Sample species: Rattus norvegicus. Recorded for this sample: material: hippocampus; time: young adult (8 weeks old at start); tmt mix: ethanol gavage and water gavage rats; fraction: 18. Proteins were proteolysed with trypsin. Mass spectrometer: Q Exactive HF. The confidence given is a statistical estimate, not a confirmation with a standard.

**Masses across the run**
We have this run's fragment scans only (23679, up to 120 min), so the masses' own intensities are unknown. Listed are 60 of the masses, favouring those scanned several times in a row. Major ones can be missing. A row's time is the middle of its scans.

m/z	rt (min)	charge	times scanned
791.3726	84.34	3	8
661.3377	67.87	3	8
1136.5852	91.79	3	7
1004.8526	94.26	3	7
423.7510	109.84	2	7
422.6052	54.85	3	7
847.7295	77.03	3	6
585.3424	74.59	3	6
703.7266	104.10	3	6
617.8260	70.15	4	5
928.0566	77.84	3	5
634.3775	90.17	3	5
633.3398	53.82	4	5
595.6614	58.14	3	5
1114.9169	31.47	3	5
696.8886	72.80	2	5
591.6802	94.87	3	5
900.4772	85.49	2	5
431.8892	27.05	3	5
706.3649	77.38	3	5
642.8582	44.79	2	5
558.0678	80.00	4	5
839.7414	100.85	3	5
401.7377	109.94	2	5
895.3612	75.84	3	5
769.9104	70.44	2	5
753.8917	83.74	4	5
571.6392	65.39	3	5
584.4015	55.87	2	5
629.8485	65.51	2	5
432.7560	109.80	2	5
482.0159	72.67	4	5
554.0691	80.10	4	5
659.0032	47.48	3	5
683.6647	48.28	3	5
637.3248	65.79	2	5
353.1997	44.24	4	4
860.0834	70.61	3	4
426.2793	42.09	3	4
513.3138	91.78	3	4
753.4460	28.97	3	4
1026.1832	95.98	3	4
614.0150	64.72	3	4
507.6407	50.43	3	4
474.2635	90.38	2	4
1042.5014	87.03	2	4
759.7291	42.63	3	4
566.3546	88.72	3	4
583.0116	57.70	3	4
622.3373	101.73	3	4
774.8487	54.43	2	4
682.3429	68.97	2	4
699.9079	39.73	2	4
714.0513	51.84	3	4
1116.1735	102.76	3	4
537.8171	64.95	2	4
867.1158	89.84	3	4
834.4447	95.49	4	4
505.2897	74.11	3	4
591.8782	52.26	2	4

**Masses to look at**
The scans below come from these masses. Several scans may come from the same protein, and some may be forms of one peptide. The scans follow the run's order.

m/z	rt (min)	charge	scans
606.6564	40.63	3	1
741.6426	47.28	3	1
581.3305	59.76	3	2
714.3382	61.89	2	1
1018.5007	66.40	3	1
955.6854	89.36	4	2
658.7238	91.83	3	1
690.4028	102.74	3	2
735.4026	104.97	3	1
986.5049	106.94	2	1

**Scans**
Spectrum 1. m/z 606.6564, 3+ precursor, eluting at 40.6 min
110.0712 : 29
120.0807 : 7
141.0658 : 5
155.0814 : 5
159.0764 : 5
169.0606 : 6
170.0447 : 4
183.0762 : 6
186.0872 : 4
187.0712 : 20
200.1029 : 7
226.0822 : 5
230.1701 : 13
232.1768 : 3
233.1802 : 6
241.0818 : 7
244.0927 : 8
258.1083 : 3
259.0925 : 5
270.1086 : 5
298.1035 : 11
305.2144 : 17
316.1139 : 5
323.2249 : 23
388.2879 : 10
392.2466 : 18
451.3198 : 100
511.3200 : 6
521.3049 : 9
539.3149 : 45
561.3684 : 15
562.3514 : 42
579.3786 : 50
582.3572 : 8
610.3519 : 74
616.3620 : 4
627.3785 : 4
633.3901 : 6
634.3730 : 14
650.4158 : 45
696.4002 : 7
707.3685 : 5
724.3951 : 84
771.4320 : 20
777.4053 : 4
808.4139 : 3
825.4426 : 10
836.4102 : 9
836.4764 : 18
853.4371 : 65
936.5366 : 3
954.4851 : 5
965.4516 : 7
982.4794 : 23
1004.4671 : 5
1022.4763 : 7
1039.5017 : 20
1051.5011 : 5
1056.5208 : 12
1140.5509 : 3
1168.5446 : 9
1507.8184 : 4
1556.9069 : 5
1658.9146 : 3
Matched peaks: 451.32 is y1 +K[+304.2071]; 579.38 is y2 +Q; 650.42 is y3 +A; 836.48 is y5 +GE; 392.25 is b1 +[+304.2071]-S; 539.31 is b2 +F; 610.35 is b3 +A; 724.40 is b4 +N; 853.44 is b5 +E; 982.48 is b6 +E; 1039.50 is b7 +G; 1168.54 is b8 +E; 561.37 is y2-H2O; 562.35 is y2-NH3; 633.39 is y3-NH3; 521.30 is b2-H2O; 707.37 is b4-NH3; 836.41 is b5-NH3; 965.45 is b6-NH3; 1022.48 is b7-NH3; 511.32 is a2; 582.36 is a3; 696.40 is a4; 825.44 is a5; 954.49 is a6; 1140.55 is a8; 159.08 is internal-EG-CO; 169.06 is internal-EG-H2O; 186.09 is internal-AN; 187.07 is internal-EG; 200.10 is internal-AQ; 226.08 is internal-NE-H2O; 241.08 is internal-EE-H2O; 244.09 is internal-NE; 258.11 is internal-GEA; 259.09 is internal-EE; 298.10 is internal-EEG-H2O; 316.11 is internal-EEG; 120.08 is imm F; 305.21 is whole tag
Candidates:
#1 [+304.2071]-SFANEEGEAQK[+304.2071] (very high, 99%)

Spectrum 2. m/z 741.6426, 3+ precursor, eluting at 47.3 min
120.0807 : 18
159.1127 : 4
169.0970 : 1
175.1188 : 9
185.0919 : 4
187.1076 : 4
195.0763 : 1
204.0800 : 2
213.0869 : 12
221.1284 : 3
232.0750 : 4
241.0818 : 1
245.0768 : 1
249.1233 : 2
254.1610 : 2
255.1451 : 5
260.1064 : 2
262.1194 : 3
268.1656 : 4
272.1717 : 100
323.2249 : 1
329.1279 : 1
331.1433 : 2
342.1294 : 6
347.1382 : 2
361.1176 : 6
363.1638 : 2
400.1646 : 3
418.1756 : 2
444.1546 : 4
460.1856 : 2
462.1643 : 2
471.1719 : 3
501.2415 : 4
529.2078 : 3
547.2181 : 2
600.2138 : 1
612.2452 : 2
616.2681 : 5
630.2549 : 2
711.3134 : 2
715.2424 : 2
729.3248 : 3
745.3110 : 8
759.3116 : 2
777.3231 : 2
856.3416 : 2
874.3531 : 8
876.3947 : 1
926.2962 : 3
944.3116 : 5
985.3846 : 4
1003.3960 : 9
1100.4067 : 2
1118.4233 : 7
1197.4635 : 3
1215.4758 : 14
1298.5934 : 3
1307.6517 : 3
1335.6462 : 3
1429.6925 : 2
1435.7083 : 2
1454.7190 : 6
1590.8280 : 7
Matched peaks: 175.12 is y1 +R; 272.17 is y2 +P; 501.24 is y4 +ND; 616.27 is y5 +D; 745.31 is y6 +E; 874.35 is y7 +E; 1003.40 is y8 +E; 1118.42 is y9 +D; 1215.48 is y10 +P; 187.11 is b2 +VS; 254.16 is y2-H2O; 255.15 is y2-NH3; 856.34 is y7-H2O; 985.38 is y8-H2O; 1100.41 is y9-H2O; 1197.46 is y10-H2O; 169.10 is b2-H2O; 268.17 is b3-H2O; 729.32 is b7-H2O; 876.39 is b8-H2O; 159.11 is a2; 185.09 is internal-PD-CO; 204.08 is internal-C[+57.0215]A-CO; 213.09 is internal-PD; 221.13 is internal-TF-CO; 232.08 is internal-C[+57.0215]A; 245.08 is internal-DE; 249.12 is internal-TF; 260.11 is internal-VC[+57.0215]; 262.12 is internal-FN; 329.13 is internal-SVC[+57.0215]-H2O; 331.14 is internal-VC[+57.0215]A; 342.13 is internal-PDE; 347.14 is internal-SVC[+57.0215]; 361.12 is internal-C[+57.0215]AE; 363.16 is internal-TFN; 418.18 is internal-SVC[+57.0215]A; 460.19 is internal-VC[+57.0215]AE; 462.16 is internal-C[+57.0215]AET; 471.17 is internal-PDEE; 600.21 is internal-PDEEE; 715.24 is internal-PDEEED; 120.08 is imm F
Candidates:
#1 VSVC[+57.0215]AETFNPDEEEDNDPR (very high, 99%)

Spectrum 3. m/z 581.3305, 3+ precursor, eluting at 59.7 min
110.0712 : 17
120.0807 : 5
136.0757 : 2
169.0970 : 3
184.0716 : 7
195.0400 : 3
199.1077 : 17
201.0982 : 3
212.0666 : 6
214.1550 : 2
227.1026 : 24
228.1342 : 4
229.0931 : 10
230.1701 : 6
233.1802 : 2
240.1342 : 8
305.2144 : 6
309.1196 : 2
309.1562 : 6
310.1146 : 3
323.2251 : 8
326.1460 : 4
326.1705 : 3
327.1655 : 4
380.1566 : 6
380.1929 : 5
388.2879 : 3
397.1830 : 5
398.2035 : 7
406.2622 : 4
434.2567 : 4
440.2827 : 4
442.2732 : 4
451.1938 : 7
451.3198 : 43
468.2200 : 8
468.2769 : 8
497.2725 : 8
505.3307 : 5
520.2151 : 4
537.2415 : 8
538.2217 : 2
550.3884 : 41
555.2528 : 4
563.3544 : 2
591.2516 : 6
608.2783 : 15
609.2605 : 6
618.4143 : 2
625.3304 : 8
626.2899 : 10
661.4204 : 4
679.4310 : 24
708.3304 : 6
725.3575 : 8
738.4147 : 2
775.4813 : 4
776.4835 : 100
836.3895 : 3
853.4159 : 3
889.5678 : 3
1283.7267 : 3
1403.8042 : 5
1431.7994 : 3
Matched peaks: 451.32 is y1 +K[+304.2071]; 550.39 is y2 +V; 679.43 is y3 +E; 776.48 is y4 +P; 889.57 is y5 +I; 229.09 is b2 +NN; 326.15 is b3 +P; 397.18 is b4 +A; 468.22 is b5 +A; 555.25 is b6 +S; 626.29 is b7 +A; 725.36 is b8 +V; 853.42 is b9 +Q; 661.42 is y3-H2O; 212.07 is b2-NH3; 309.12 is b3-NH3; 380.16 is b4-NH3; 451.19 is b5-NH3; 537.24 is b6-H2O; 538.22 is b6-NH3; 608.28 is b7-H2O; 609.26 is b7-NH3; 708.33 is b8-NH3; 836.39 is b9-NH3; 201.10 is a2; 169.10 is internal-PA; 199.11 is internal-PE-CO; 227.10 is internal-PE; 228.13 is internal-VQ; 240.13 is internal-PAA; 326.17 is internal-PEV; 327.17 is internal-PAAS; 398.20 is internal-PAASA; 497.27 is internal-PAASAV; 305.21 is whole tag
Candidates:
#1 NNPAASAVQIPEVK[+304.2071] (very high, 99%)

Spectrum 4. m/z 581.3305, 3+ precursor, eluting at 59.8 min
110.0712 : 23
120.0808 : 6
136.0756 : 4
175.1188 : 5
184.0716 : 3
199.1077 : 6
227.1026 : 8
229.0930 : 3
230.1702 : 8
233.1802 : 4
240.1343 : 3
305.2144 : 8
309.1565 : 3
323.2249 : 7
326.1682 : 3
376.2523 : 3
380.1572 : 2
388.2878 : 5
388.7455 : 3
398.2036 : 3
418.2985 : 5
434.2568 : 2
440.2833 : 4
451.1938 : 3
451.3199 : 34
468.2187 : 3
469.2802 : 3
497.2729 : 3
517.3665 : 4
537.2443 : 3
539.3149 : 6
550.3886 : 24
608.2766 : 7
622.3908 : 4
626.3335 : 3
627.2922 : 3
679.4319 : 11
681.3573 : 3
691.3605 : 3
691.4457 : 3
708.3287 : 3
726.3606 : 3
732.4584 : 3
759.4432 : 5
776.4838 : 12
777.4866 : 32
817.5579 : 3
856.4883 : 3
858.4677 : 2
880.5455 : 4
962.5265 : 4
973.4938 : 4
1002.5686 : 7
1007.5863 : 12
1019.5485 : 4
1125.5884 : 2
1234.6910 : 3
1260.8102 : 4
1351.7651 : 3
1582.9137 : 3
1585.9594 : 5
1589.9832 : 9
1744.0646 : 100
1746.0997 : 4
The same precursor as scan 3 and at about the same time. Shared peaks include scan 3's b2, b5, y1, y2, y3 and y4.
Matched peaks: 451.32 is y1 +K[+304.2071]; 550.39 is y2 +V; 679.43 is y3 +E; 776.48 is y4 +P; 388.75 is y4++; 229.09 is b2 +NN; 468.22 is b5 +PAA; 380.16 is b4-NH3; 451.19 is b5-NH3; 537.24 is b6-H2O; 608.28 is b7-H2O; 708.33 is b8-NH3; 240.13 is internal-PAA; 326.17 is internal-PEV; 398.20 is internal-PAASA; 497.27 is internal-PAASAV; 305.21 is whole tag
Candidates:
#1 NNPAASAVQIPEVK[+304.2071] (high, 90%)

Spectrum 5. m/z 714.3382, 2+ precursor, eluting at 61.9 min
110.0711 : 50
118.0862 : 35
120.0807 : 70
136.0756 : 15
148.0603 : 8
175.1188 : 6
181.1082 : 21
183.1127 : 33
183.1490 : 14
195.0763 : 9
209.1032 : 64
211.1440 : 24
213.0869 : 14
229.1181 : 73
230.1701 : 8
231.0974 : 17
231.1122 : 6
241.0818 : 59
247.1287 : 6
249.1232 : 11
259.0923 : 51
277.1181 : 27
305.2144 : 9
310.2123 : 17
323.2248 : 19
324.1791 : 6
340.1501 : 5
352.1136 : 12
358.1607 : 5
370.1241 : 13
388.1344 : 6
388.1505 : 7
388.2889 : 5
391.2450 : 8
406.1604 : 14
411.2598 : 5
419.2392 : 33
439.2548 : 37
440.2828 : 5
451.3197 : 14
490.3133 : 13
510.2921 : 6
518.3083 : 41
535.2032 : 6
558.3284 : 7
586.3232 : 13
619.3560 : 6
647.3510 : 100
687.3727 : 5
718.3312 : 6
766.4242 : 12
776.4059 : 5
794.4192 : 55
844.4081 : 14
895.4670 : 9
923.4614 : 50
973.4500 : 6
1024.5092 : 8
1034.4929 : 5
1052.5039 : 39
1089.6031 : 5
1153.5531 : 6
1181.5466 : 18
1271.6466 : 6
Matched peaks: 118.09 is y1 +V; 247.13 is y2 +E; 209.10 is b2 +HA; 419.24 is b4 +PL; 518.31 is b5 +V; 647.35 is b6 +E; 324.18 is b6++; 794.42 is b7 +F; 923.46 is b8 +E; 1052.50 is b9 +E; 1181.55 is b10 +E; 229.12 is y2-H2O; 358.16 is y3-H2O; 776.41 is b7-H2O; 1034.49 is b9-H2O; 181.11 is a2; 391.25 is a4; 490.31 is a5; 619.36 is a6; 766.42 is a7; 895.47 is a8; 1024.51 is a9; 1153.55 is a10; 183.15 is internal-PL-CO; 211.14 is internal-PL; 231.10 is internal-EE-CO; 241.08 is internal-EE-H2O; 249.12 is internal-EF-CO; 259.09 is internal-EE; 277.12 is internal-EF; 310.21 is internal-PLV; 370.12 is internal-EEE-H2O; 388.13 is internal-EEE; 388.15 is internal-EFE-H2O; 406.16 is internal-EFE; 439.25 is internal-PLVE; 535.20 is internal-EFEE; 586.32 is internal-PLVEF; 110.07 is imm H; 120.08 is imm F
Candidates:
#1 HAPLVEFEEEEV (very high, 99%)

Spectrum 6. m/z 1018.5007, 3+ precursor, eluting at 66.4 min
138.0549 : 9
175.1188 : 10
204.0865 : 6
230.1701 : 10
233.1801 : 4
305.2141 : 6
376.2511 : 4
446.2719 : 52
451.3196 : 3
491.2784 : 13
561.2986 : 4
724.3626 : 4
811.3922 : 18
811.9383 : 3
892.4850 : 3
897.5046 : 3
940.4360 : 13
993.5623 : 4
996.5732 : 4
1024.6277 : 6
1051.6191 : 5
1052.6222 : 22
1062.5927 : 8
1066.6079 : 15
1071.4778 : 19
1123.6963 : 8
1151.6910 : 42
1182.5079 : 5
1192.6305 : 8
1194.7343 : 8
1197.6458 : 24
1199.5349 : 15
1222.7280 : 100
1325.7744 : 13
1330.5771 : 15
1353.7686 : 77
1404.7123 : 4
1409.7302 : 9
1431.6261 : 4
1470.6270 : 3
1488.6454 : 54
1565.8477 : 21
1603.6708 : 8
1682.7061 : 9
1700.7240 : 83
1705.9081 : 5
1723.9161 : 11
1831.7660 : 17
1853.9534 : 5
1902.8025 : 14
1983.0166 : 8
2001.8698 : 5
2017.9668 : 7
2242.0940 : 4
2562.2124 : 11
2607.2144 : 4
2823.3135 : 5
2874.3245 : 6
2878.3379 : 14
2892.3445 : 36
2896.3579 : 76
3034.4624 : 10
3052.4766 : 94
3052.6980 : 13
Matched peaks: 175.12 is y1 +R; 446.27 is y4 +GTL; 561.30 is y5 +D; 724.36 is y6 +Y; 811.39 is y7 +S; 940.44 is y8 +E; 1071.48 is y9 +M; 1199.53 is y10 +Q; 1330.58 is y11 +M; 1431.63 is y12 +T; 1488.65 is y13 +G; 1603.67 is y14 +D; 1700.72 is y15 +P; 1831.77 is y16 +M; 1902.80 is y17 +A; 2001.87 is y18 +V; 376.25 is b1 +[+304.2071]-A; 491.28 is b2 +D; 1052.62 is b4 +K[+304.2071]E; 1151.69 is b5 +V; 1222.73 is b6 +A; 1353.77 is b7 +M; 1565.85 is b9 +PD; 811.94 is b10++ +G; 1723.92 is b11 +T; 1983.02 is b13 +MQ; 1182.51 is y10-NH3; 1470.63 is y13-H2O; 1682.71 is y15-H2O; 1705.91 is b11-H2O; 1024.63 is a4; 1123.70 is a5; 1194.73 is a6; 1325.77 is a7; 305.21 is whole tag
Candidates:
#1 [+304.2071]-ADK[+304.2071]EVAMPDGTMQMESYDGTLR (very high, 99%)

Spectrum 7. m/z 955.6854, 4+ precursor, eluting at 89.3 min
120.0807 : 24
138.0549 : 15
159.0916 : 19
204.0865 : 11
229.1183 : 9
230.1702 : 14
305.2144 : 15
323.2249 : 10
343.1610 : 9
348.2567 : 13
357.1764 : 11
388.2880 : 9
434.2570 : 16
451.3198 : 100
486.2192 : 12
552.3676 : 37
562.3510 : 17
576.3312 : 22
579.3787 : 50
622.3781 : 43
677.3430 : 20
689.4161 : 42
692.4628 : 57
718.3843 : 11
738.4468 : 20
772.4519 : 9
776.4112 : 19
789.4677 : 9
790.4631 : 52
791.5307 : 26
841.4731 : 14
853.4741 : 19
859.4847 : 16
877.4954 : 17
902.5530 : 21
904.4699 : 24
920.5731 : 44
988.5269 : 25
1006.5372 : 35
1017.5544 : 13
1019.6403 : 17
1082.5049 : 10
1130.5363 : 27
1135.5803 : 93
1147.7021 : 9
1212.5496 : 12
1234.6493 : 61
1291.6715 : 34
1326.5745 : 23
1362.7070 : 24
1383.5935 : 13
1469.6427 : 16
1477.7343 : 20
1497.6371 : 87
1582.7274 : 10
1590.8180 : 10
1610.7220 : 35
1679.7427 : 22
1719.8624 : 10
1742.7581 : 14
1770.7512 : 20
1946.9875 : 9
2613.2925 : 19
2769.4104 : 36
Matched peaks: 451.32 is y1 +K[+304.2071]; 552.37 is y2 +T; 738.45 is y3 +W; 853.47 is y4 +D; 434.26 is b1 +[+304.2071]-E; 718.38 is b3 +FH; 1082.50 is b6 +C[+57.0215]GF; 1326.57 is b8 +ED; 1383.59 is b9 +G; 1497.64 is b10 +N; 1610.72 is b11 +I; 1770.75 is b12 +C[+57.0215]; 1469.64 is a10; 1582.73 is a11; 1742.76 is a12; 120.08 is imm F; 159.09 is imm W; 305.21 is whole tag
Candidates:
#1 [+304.2071]-EFHC[+57.0215]GFEDGNIC[+57.0215]LFTQDDTDNFDWTK[+304.2071] (high, 90%)
Probable second peptide in the scan: [+304.2071]-EGDAVQLLC[+57.0215]QGDGSPSPEYSFFR/3 at m/z 955.12, with 677.34 is b4; 776.41 is b5; 904.47 is b6; 1017.55 is b7

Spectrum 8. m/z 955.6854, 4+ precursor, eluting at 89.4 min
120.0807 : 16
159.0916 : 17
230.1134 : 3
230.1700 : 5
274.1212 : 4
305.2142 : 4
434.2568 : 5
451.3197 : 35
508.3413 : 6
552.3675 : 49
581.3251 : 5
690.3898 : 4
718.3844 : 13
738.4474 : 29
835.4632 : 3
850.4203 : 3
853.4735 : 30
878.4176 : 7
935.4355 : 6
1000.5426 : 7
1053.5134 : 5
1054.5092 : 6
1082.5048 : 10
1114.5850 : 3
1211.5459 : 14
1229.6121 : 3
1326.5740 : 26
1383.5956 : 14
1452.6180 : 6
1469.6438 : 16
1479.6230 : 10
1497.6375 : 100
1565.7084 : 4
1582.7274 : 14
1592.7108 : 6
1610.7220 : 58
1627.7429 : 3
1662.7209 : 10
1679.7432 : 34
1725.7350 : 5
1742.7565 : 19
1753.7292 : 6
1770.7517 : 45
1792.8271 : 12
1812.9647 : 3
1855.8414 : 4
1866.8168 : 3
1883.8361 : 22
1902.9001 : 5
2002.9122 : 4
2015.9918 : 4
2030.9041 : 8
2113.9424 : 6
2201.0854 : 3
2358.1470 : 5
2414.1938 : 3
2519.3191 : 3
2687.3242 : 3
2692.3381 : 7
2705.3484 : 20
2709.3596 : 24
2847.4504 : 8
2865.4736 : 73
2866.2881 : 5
Same precursor as scan 7 and at about the same time. The peaks in common include scan 7's b9, b10, b11, b12, y1, y2, y3 and y4.
Matched peaks: 451.32 is y1 +K[+304.2071]; 552.37 is y2 +T; 738.45 is y3 +W; 853.47 is y4 +D; 1000.54 is y5 +F; 1114.59 is y6 +N; 1229.61 is y7 +D; 434.26 is b1 +[+304.2071]-E; 581.33 is b2 +F; 718.38 is b3 +H; 878.42 is b4 +C[+57.0215]; 935.44 is b5 +G; 1082.50 is b6 +F; 1211.55 is b7 +E; 1326.57 is b8 +D; 1383.60 is b9 +G; 1497.64 is b10 +N; 1610.72 is b11 +I; 1770.75 is b12 +C[+57.0215]; 1883.84 is b13 +L; 2030.90 is b14 +F; 835.46 is y4-H2O; 1479.62 is b10-H2O; 1592.71 is b11-H2O; 1753.73 is b12-NH3; 1866.82 is b13-NH3; 2113.94 is b15-H2O; 690.39 is a3; 850.42 is a4; 1054.51 is a6; 1469.64 is a10; 1582.73 is a11; 1742.76 is a12; 1855.84 is a13; 2002.91 is a14; 230.11 is internal-TQ; 274.12 is internal-IC[+57.0215]; 120.08 is imm F; 159.09 is imm W; 305.21 is whole tag
Candidates:
#1 [+304.2071]-EFHC[+57.0215]GFEDGNIC[+57.0215]LFTQDDTDNFDWTK[+304.2071] (very high, 99%)

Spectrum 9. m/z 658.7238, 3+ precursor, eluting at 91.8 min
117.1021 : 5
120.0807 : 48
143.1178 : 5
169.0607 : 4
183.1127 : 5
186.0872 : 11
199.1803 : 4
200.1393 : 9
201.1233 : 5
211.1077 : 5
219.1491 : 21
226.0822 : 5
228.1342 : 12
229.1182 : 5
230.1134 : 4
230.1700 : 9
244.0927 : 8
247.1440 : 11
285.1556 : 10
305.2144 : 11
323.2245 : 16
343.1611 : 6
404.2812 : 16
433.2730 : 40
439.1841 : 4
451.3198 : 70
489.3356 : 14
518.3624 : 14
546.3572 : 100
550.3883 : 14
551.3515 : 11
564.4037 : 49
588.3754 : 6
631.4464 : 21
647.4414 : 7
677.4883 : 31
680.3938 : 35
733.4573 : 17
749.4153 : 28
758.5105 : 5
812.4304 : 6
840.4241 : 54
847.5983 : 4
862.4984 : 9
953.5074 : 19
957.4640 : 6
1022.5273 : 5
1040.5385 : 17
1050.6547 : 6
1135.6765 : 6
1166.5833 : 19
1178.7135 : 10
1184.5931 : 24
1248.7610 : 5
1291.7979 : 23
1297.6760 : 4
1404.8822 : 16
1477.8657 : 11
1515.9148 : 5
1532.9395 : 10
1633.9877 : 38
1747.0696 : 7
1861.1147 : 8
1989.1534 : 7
Matched peaks: 451.32 is y1 +K[+304.2071]; 564.40 is y2 +L; 677.49 is y3 +I; 847.60 is y5 +GI; 404.28 is b1 +[+304.2071]-V; 551.35 is b2 +F; 680.39 is b3 +E; 840.42 is b4 +C[+57.0215]; 953.51 is b5 +I; 1040.54 is b6 +S; 1184.59 is b8 +SG; 1297.68 is b9 +I; 1022.53 is b6-H2O; 1166.58 is b8-H2O; 812.43 is a4; 120.08 is imm F; 305.21 is whole tag
Candidates:
#1 [+304.2071]-VFEC[+57.0215]ISSGIILK[+304.2071] (very high, 99%)

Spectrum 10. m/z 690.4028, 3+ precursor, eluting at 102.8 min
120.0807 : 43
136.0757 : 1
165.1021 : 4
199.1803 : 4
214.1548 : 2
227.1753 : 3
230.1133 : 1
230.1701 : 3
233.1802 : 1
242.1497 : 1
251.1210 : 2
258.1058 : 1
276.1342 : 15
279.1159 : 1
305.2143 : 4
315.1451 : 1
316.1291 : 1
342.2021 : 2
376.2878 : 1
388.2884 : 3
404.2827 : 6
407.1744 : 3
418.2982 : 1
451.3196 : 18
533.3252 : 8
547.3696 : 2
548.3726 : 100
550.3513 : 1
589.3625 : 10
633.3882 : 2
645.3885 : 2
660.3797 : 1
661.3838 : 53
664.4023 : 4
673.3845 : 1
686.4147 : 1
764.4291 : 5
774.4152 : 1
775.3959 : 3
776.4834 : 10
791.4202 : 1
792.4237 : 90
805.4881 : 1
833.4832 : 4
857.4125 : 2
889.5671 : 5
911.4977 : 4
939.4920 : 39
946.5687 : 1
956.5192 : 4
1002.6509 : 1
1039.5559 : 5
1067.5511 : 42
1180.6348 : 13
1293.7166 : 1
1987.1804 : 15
Matched peaks: 451.32 is y1 +K[+304.2071]; 548.37 is y2 +P; 776.48 is y4 +LD; 889.57 is y5 +L; 1002.65 is y6 +I; 404.28 is b1 +[+304.2071]-V; 533.33 is b2 +E; 661.38 is b3 +Q; 792.42 is b4 +M; 939.49 is b5 +F; 1067.55 is b6 +Q; 1180.63 is b7 +I; 1293.72 is b8 +L; 645.39 is y3-H2O; 774.42 is b4-H2O; 775.40 is b4-NH3; 376.29 is a1; 633.39 is a3; 764.43 is a4; 911.50 is a5; 1039.56 is a6; 199.18 is internal-IL-CO; 214.15 is internal-QI-CO; 227.18 is internal-IL; 230.11 is internal-EQ-CO; 242.15 is internal-QI; 251.12 is internal-MF-CO; 258.11 is internal-EQ; 276.13 is internal-FQ; 279.12 is internal-MF; 342.20 is internal-LLD; 407.17 is internal-QMF; 120.08 is imm F; 305.21 is whole tag
Candidates:
#1 [+304.2071]-VEQMFQILLDPK[+304.2071] (very high, 99%)

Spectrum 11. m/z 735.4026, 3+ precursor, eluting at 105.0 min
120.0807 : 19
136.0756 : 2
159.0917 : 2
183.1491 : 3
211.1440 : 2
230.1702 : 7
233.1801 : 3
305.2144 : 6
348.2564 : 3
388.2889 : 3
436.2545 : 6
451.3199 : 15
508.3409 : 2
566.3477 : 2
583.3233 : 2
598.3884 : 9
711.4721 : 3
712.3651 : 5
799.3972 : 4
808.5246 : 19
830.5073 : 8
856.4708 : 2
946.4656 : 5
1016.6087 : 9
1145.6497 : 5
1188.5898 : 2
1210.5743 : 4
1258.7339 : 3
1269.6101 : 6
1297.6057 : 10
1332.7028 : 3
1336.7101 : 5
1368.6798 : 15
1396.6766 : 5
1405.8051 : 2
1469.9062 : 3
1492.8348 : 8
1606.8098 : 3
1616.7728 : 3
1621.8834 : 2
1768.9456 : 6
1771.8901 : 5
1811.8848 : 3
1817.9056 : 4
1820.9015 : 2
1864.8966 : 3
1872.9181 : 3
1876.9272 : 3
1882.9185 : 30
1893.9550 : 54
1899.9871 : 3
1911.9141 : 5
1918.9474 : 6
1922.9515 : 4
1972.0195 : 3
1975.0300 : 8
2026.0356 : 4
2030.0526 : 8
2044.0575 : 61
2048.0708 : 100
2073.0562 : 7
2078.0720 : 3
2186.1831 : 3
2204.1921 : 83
Matched peaks: 451.32 is y1 +K[+304.2071]; 598.39 is y2 +F; 711.47 is y3 +L; 808.52 is y4 +P; 1145.65 is y7 +E[+21.9819]SV; 1258.73 is y8 +I; 1405.81 is y9 +F; 1492.83 is y10 +S; 1621.88 is y11 +E; 1768.95 is y12 +F; 436.25 is b1 +[+304.2071]-M; 583.32 is b2 +F; 712.37 is b3 +E; 799.40 is b4 +S; 946.47 is b5 +F; 1210.57 is b7 +IE[+21.9819]; 1297.61 is b8 +S; 1396.68 is b9 +V; 1606.81 is b11 +PL; 1269.61 is a8; 1368.68 is a9; 2204.19 is parent; 120.08 is imm F; 305.21 is whole tag
Candidates:
#1 [+304.2071]-MFESFIESVPLFK[+304.2071] plus a sodium ion in place of a proton (+21.982 Da), site not determined (high, 90%)

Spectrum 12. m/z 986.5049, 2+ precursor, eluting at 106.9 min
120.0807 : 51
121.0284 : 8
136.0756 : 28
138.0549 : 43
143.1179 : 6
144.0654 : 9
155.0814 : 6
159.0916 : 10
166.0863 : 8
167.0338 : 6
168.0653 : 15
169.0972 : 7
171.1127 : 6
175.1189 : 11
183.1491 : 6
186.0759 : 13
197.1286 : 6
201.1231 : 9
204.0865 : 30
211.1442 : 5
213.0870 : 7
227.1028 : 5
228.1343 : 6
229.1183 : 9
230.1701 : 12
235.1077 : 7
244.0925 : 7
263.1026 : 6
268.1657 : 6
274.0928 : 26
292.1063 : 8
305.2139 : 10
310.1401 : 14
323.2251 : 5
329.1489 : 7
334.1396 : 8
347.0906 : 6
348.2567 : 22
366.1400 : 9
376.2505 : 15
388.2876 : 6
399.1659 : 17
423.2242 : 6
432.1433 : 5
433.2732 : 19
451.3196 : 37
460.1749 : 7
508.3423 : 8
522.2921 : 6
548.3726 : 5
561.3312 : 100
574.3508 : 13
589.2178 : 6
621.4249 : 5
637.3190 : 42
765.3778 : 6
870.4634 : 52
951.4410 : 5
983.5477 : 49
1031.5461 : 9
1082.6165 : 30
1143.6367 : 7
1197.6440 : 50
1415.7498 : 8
Matched peaks: 166.09 is y1 +F; 329.15 is y2 +Y; 433.27 is b1 +[+304.2071]-Q; 561.33 is b2 +Q; 870.46 is b5 +PPD; 983.55 is b6 +L; 1082.62 is b7 +V; 1197.64 is b8 +D; 1415.75 is b10 +FA; 143.12 is internal-AV-CO; 171.11 is internal-AV; 201.12 is internal-DL-CO; 213.09 is internal-PD; 229.12 is internal-DL; 235.11 is internal-DF-CO; 263.10 is internal-DF; 310.14 is internal-PPD; 334.14 is internal-DFA; 423.22 is internal-PPDL; 522.29 is internal-PPDLV; 637.32 is internal-PPDLVD; 120.08 is imm F; 136.08 is imm Y; 305.21 is whole tag
Candidates:
#1 [+304.2071]-QQPPDLVDFAVEYF (very high, 99%)

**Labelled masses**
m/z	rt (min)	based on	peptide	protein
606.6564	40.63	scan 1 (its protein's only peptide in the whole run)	[+304.2071]-SFANEEGEAQK[+304.2071]	Tap1 (rests on one peptide)
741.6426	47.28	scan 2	VSVC[+57.0215]AETFNPDEEEDNDPR	Prkar2a
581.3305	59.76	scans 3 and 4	NNPAASAVQIPEVK[+304.2071]	Zfr
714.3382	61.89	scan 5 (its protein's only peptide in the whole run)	HAPLVEFEEEEV	Mccc1 (rests on one peptide)
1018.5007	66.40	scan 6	[+304.2071]-ADK[+304.2071]EVAMPDGTMQMESYDGTLR	Mdga2
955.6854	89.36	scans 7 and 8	[+304.2071]-EFHC[+57.0215]GFEDGNIC[+57.0215]LFTQDDTDNFDWTK[+304.2071]	Mdga2
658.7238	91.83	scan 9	[+304.2071]-VFEC[+57.0215]ISSGIILK[+304.2071]	Zfr
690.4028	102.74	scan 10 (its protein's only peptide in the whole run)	[+304.2071]-VEQMFQILLDPK[+304.2071]	Unc45a (rests on one peptide)
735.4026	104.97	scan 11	[+304.2071]-MFESFIESVPLFK[+304.2071] and a sodium ion in place of a proton (+21.982 Da), position not fixed by the fragments	Prkar2a
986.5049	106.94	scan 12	[+304.2071]-QQPPDLVDFAVEYF	Prkar2a

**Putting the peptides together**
- Scans 2, 11 and 12: 3 peptides of cAMP-dependent protein kinase type II-alpha regulatory subunit (Prkar2a, P12368). These scans cover residues 24-37, 96-114 and 248-260 of its 401 residues.
- Scans 3, 4 and 9: 2 peptides of Zinc finger RNA-binding protein (Zfr, Q562A2). These scans cover residues 527-540 and 970-981 of its 1073 residues.
- Scans 6, 7 and 8: 2 peptides of MAM domain-containing glycosylphosphatidylinositol anchor protein 2 (Mdga2, P60756). These scans cover residues 480-501 and 738-763 of its 949 residues.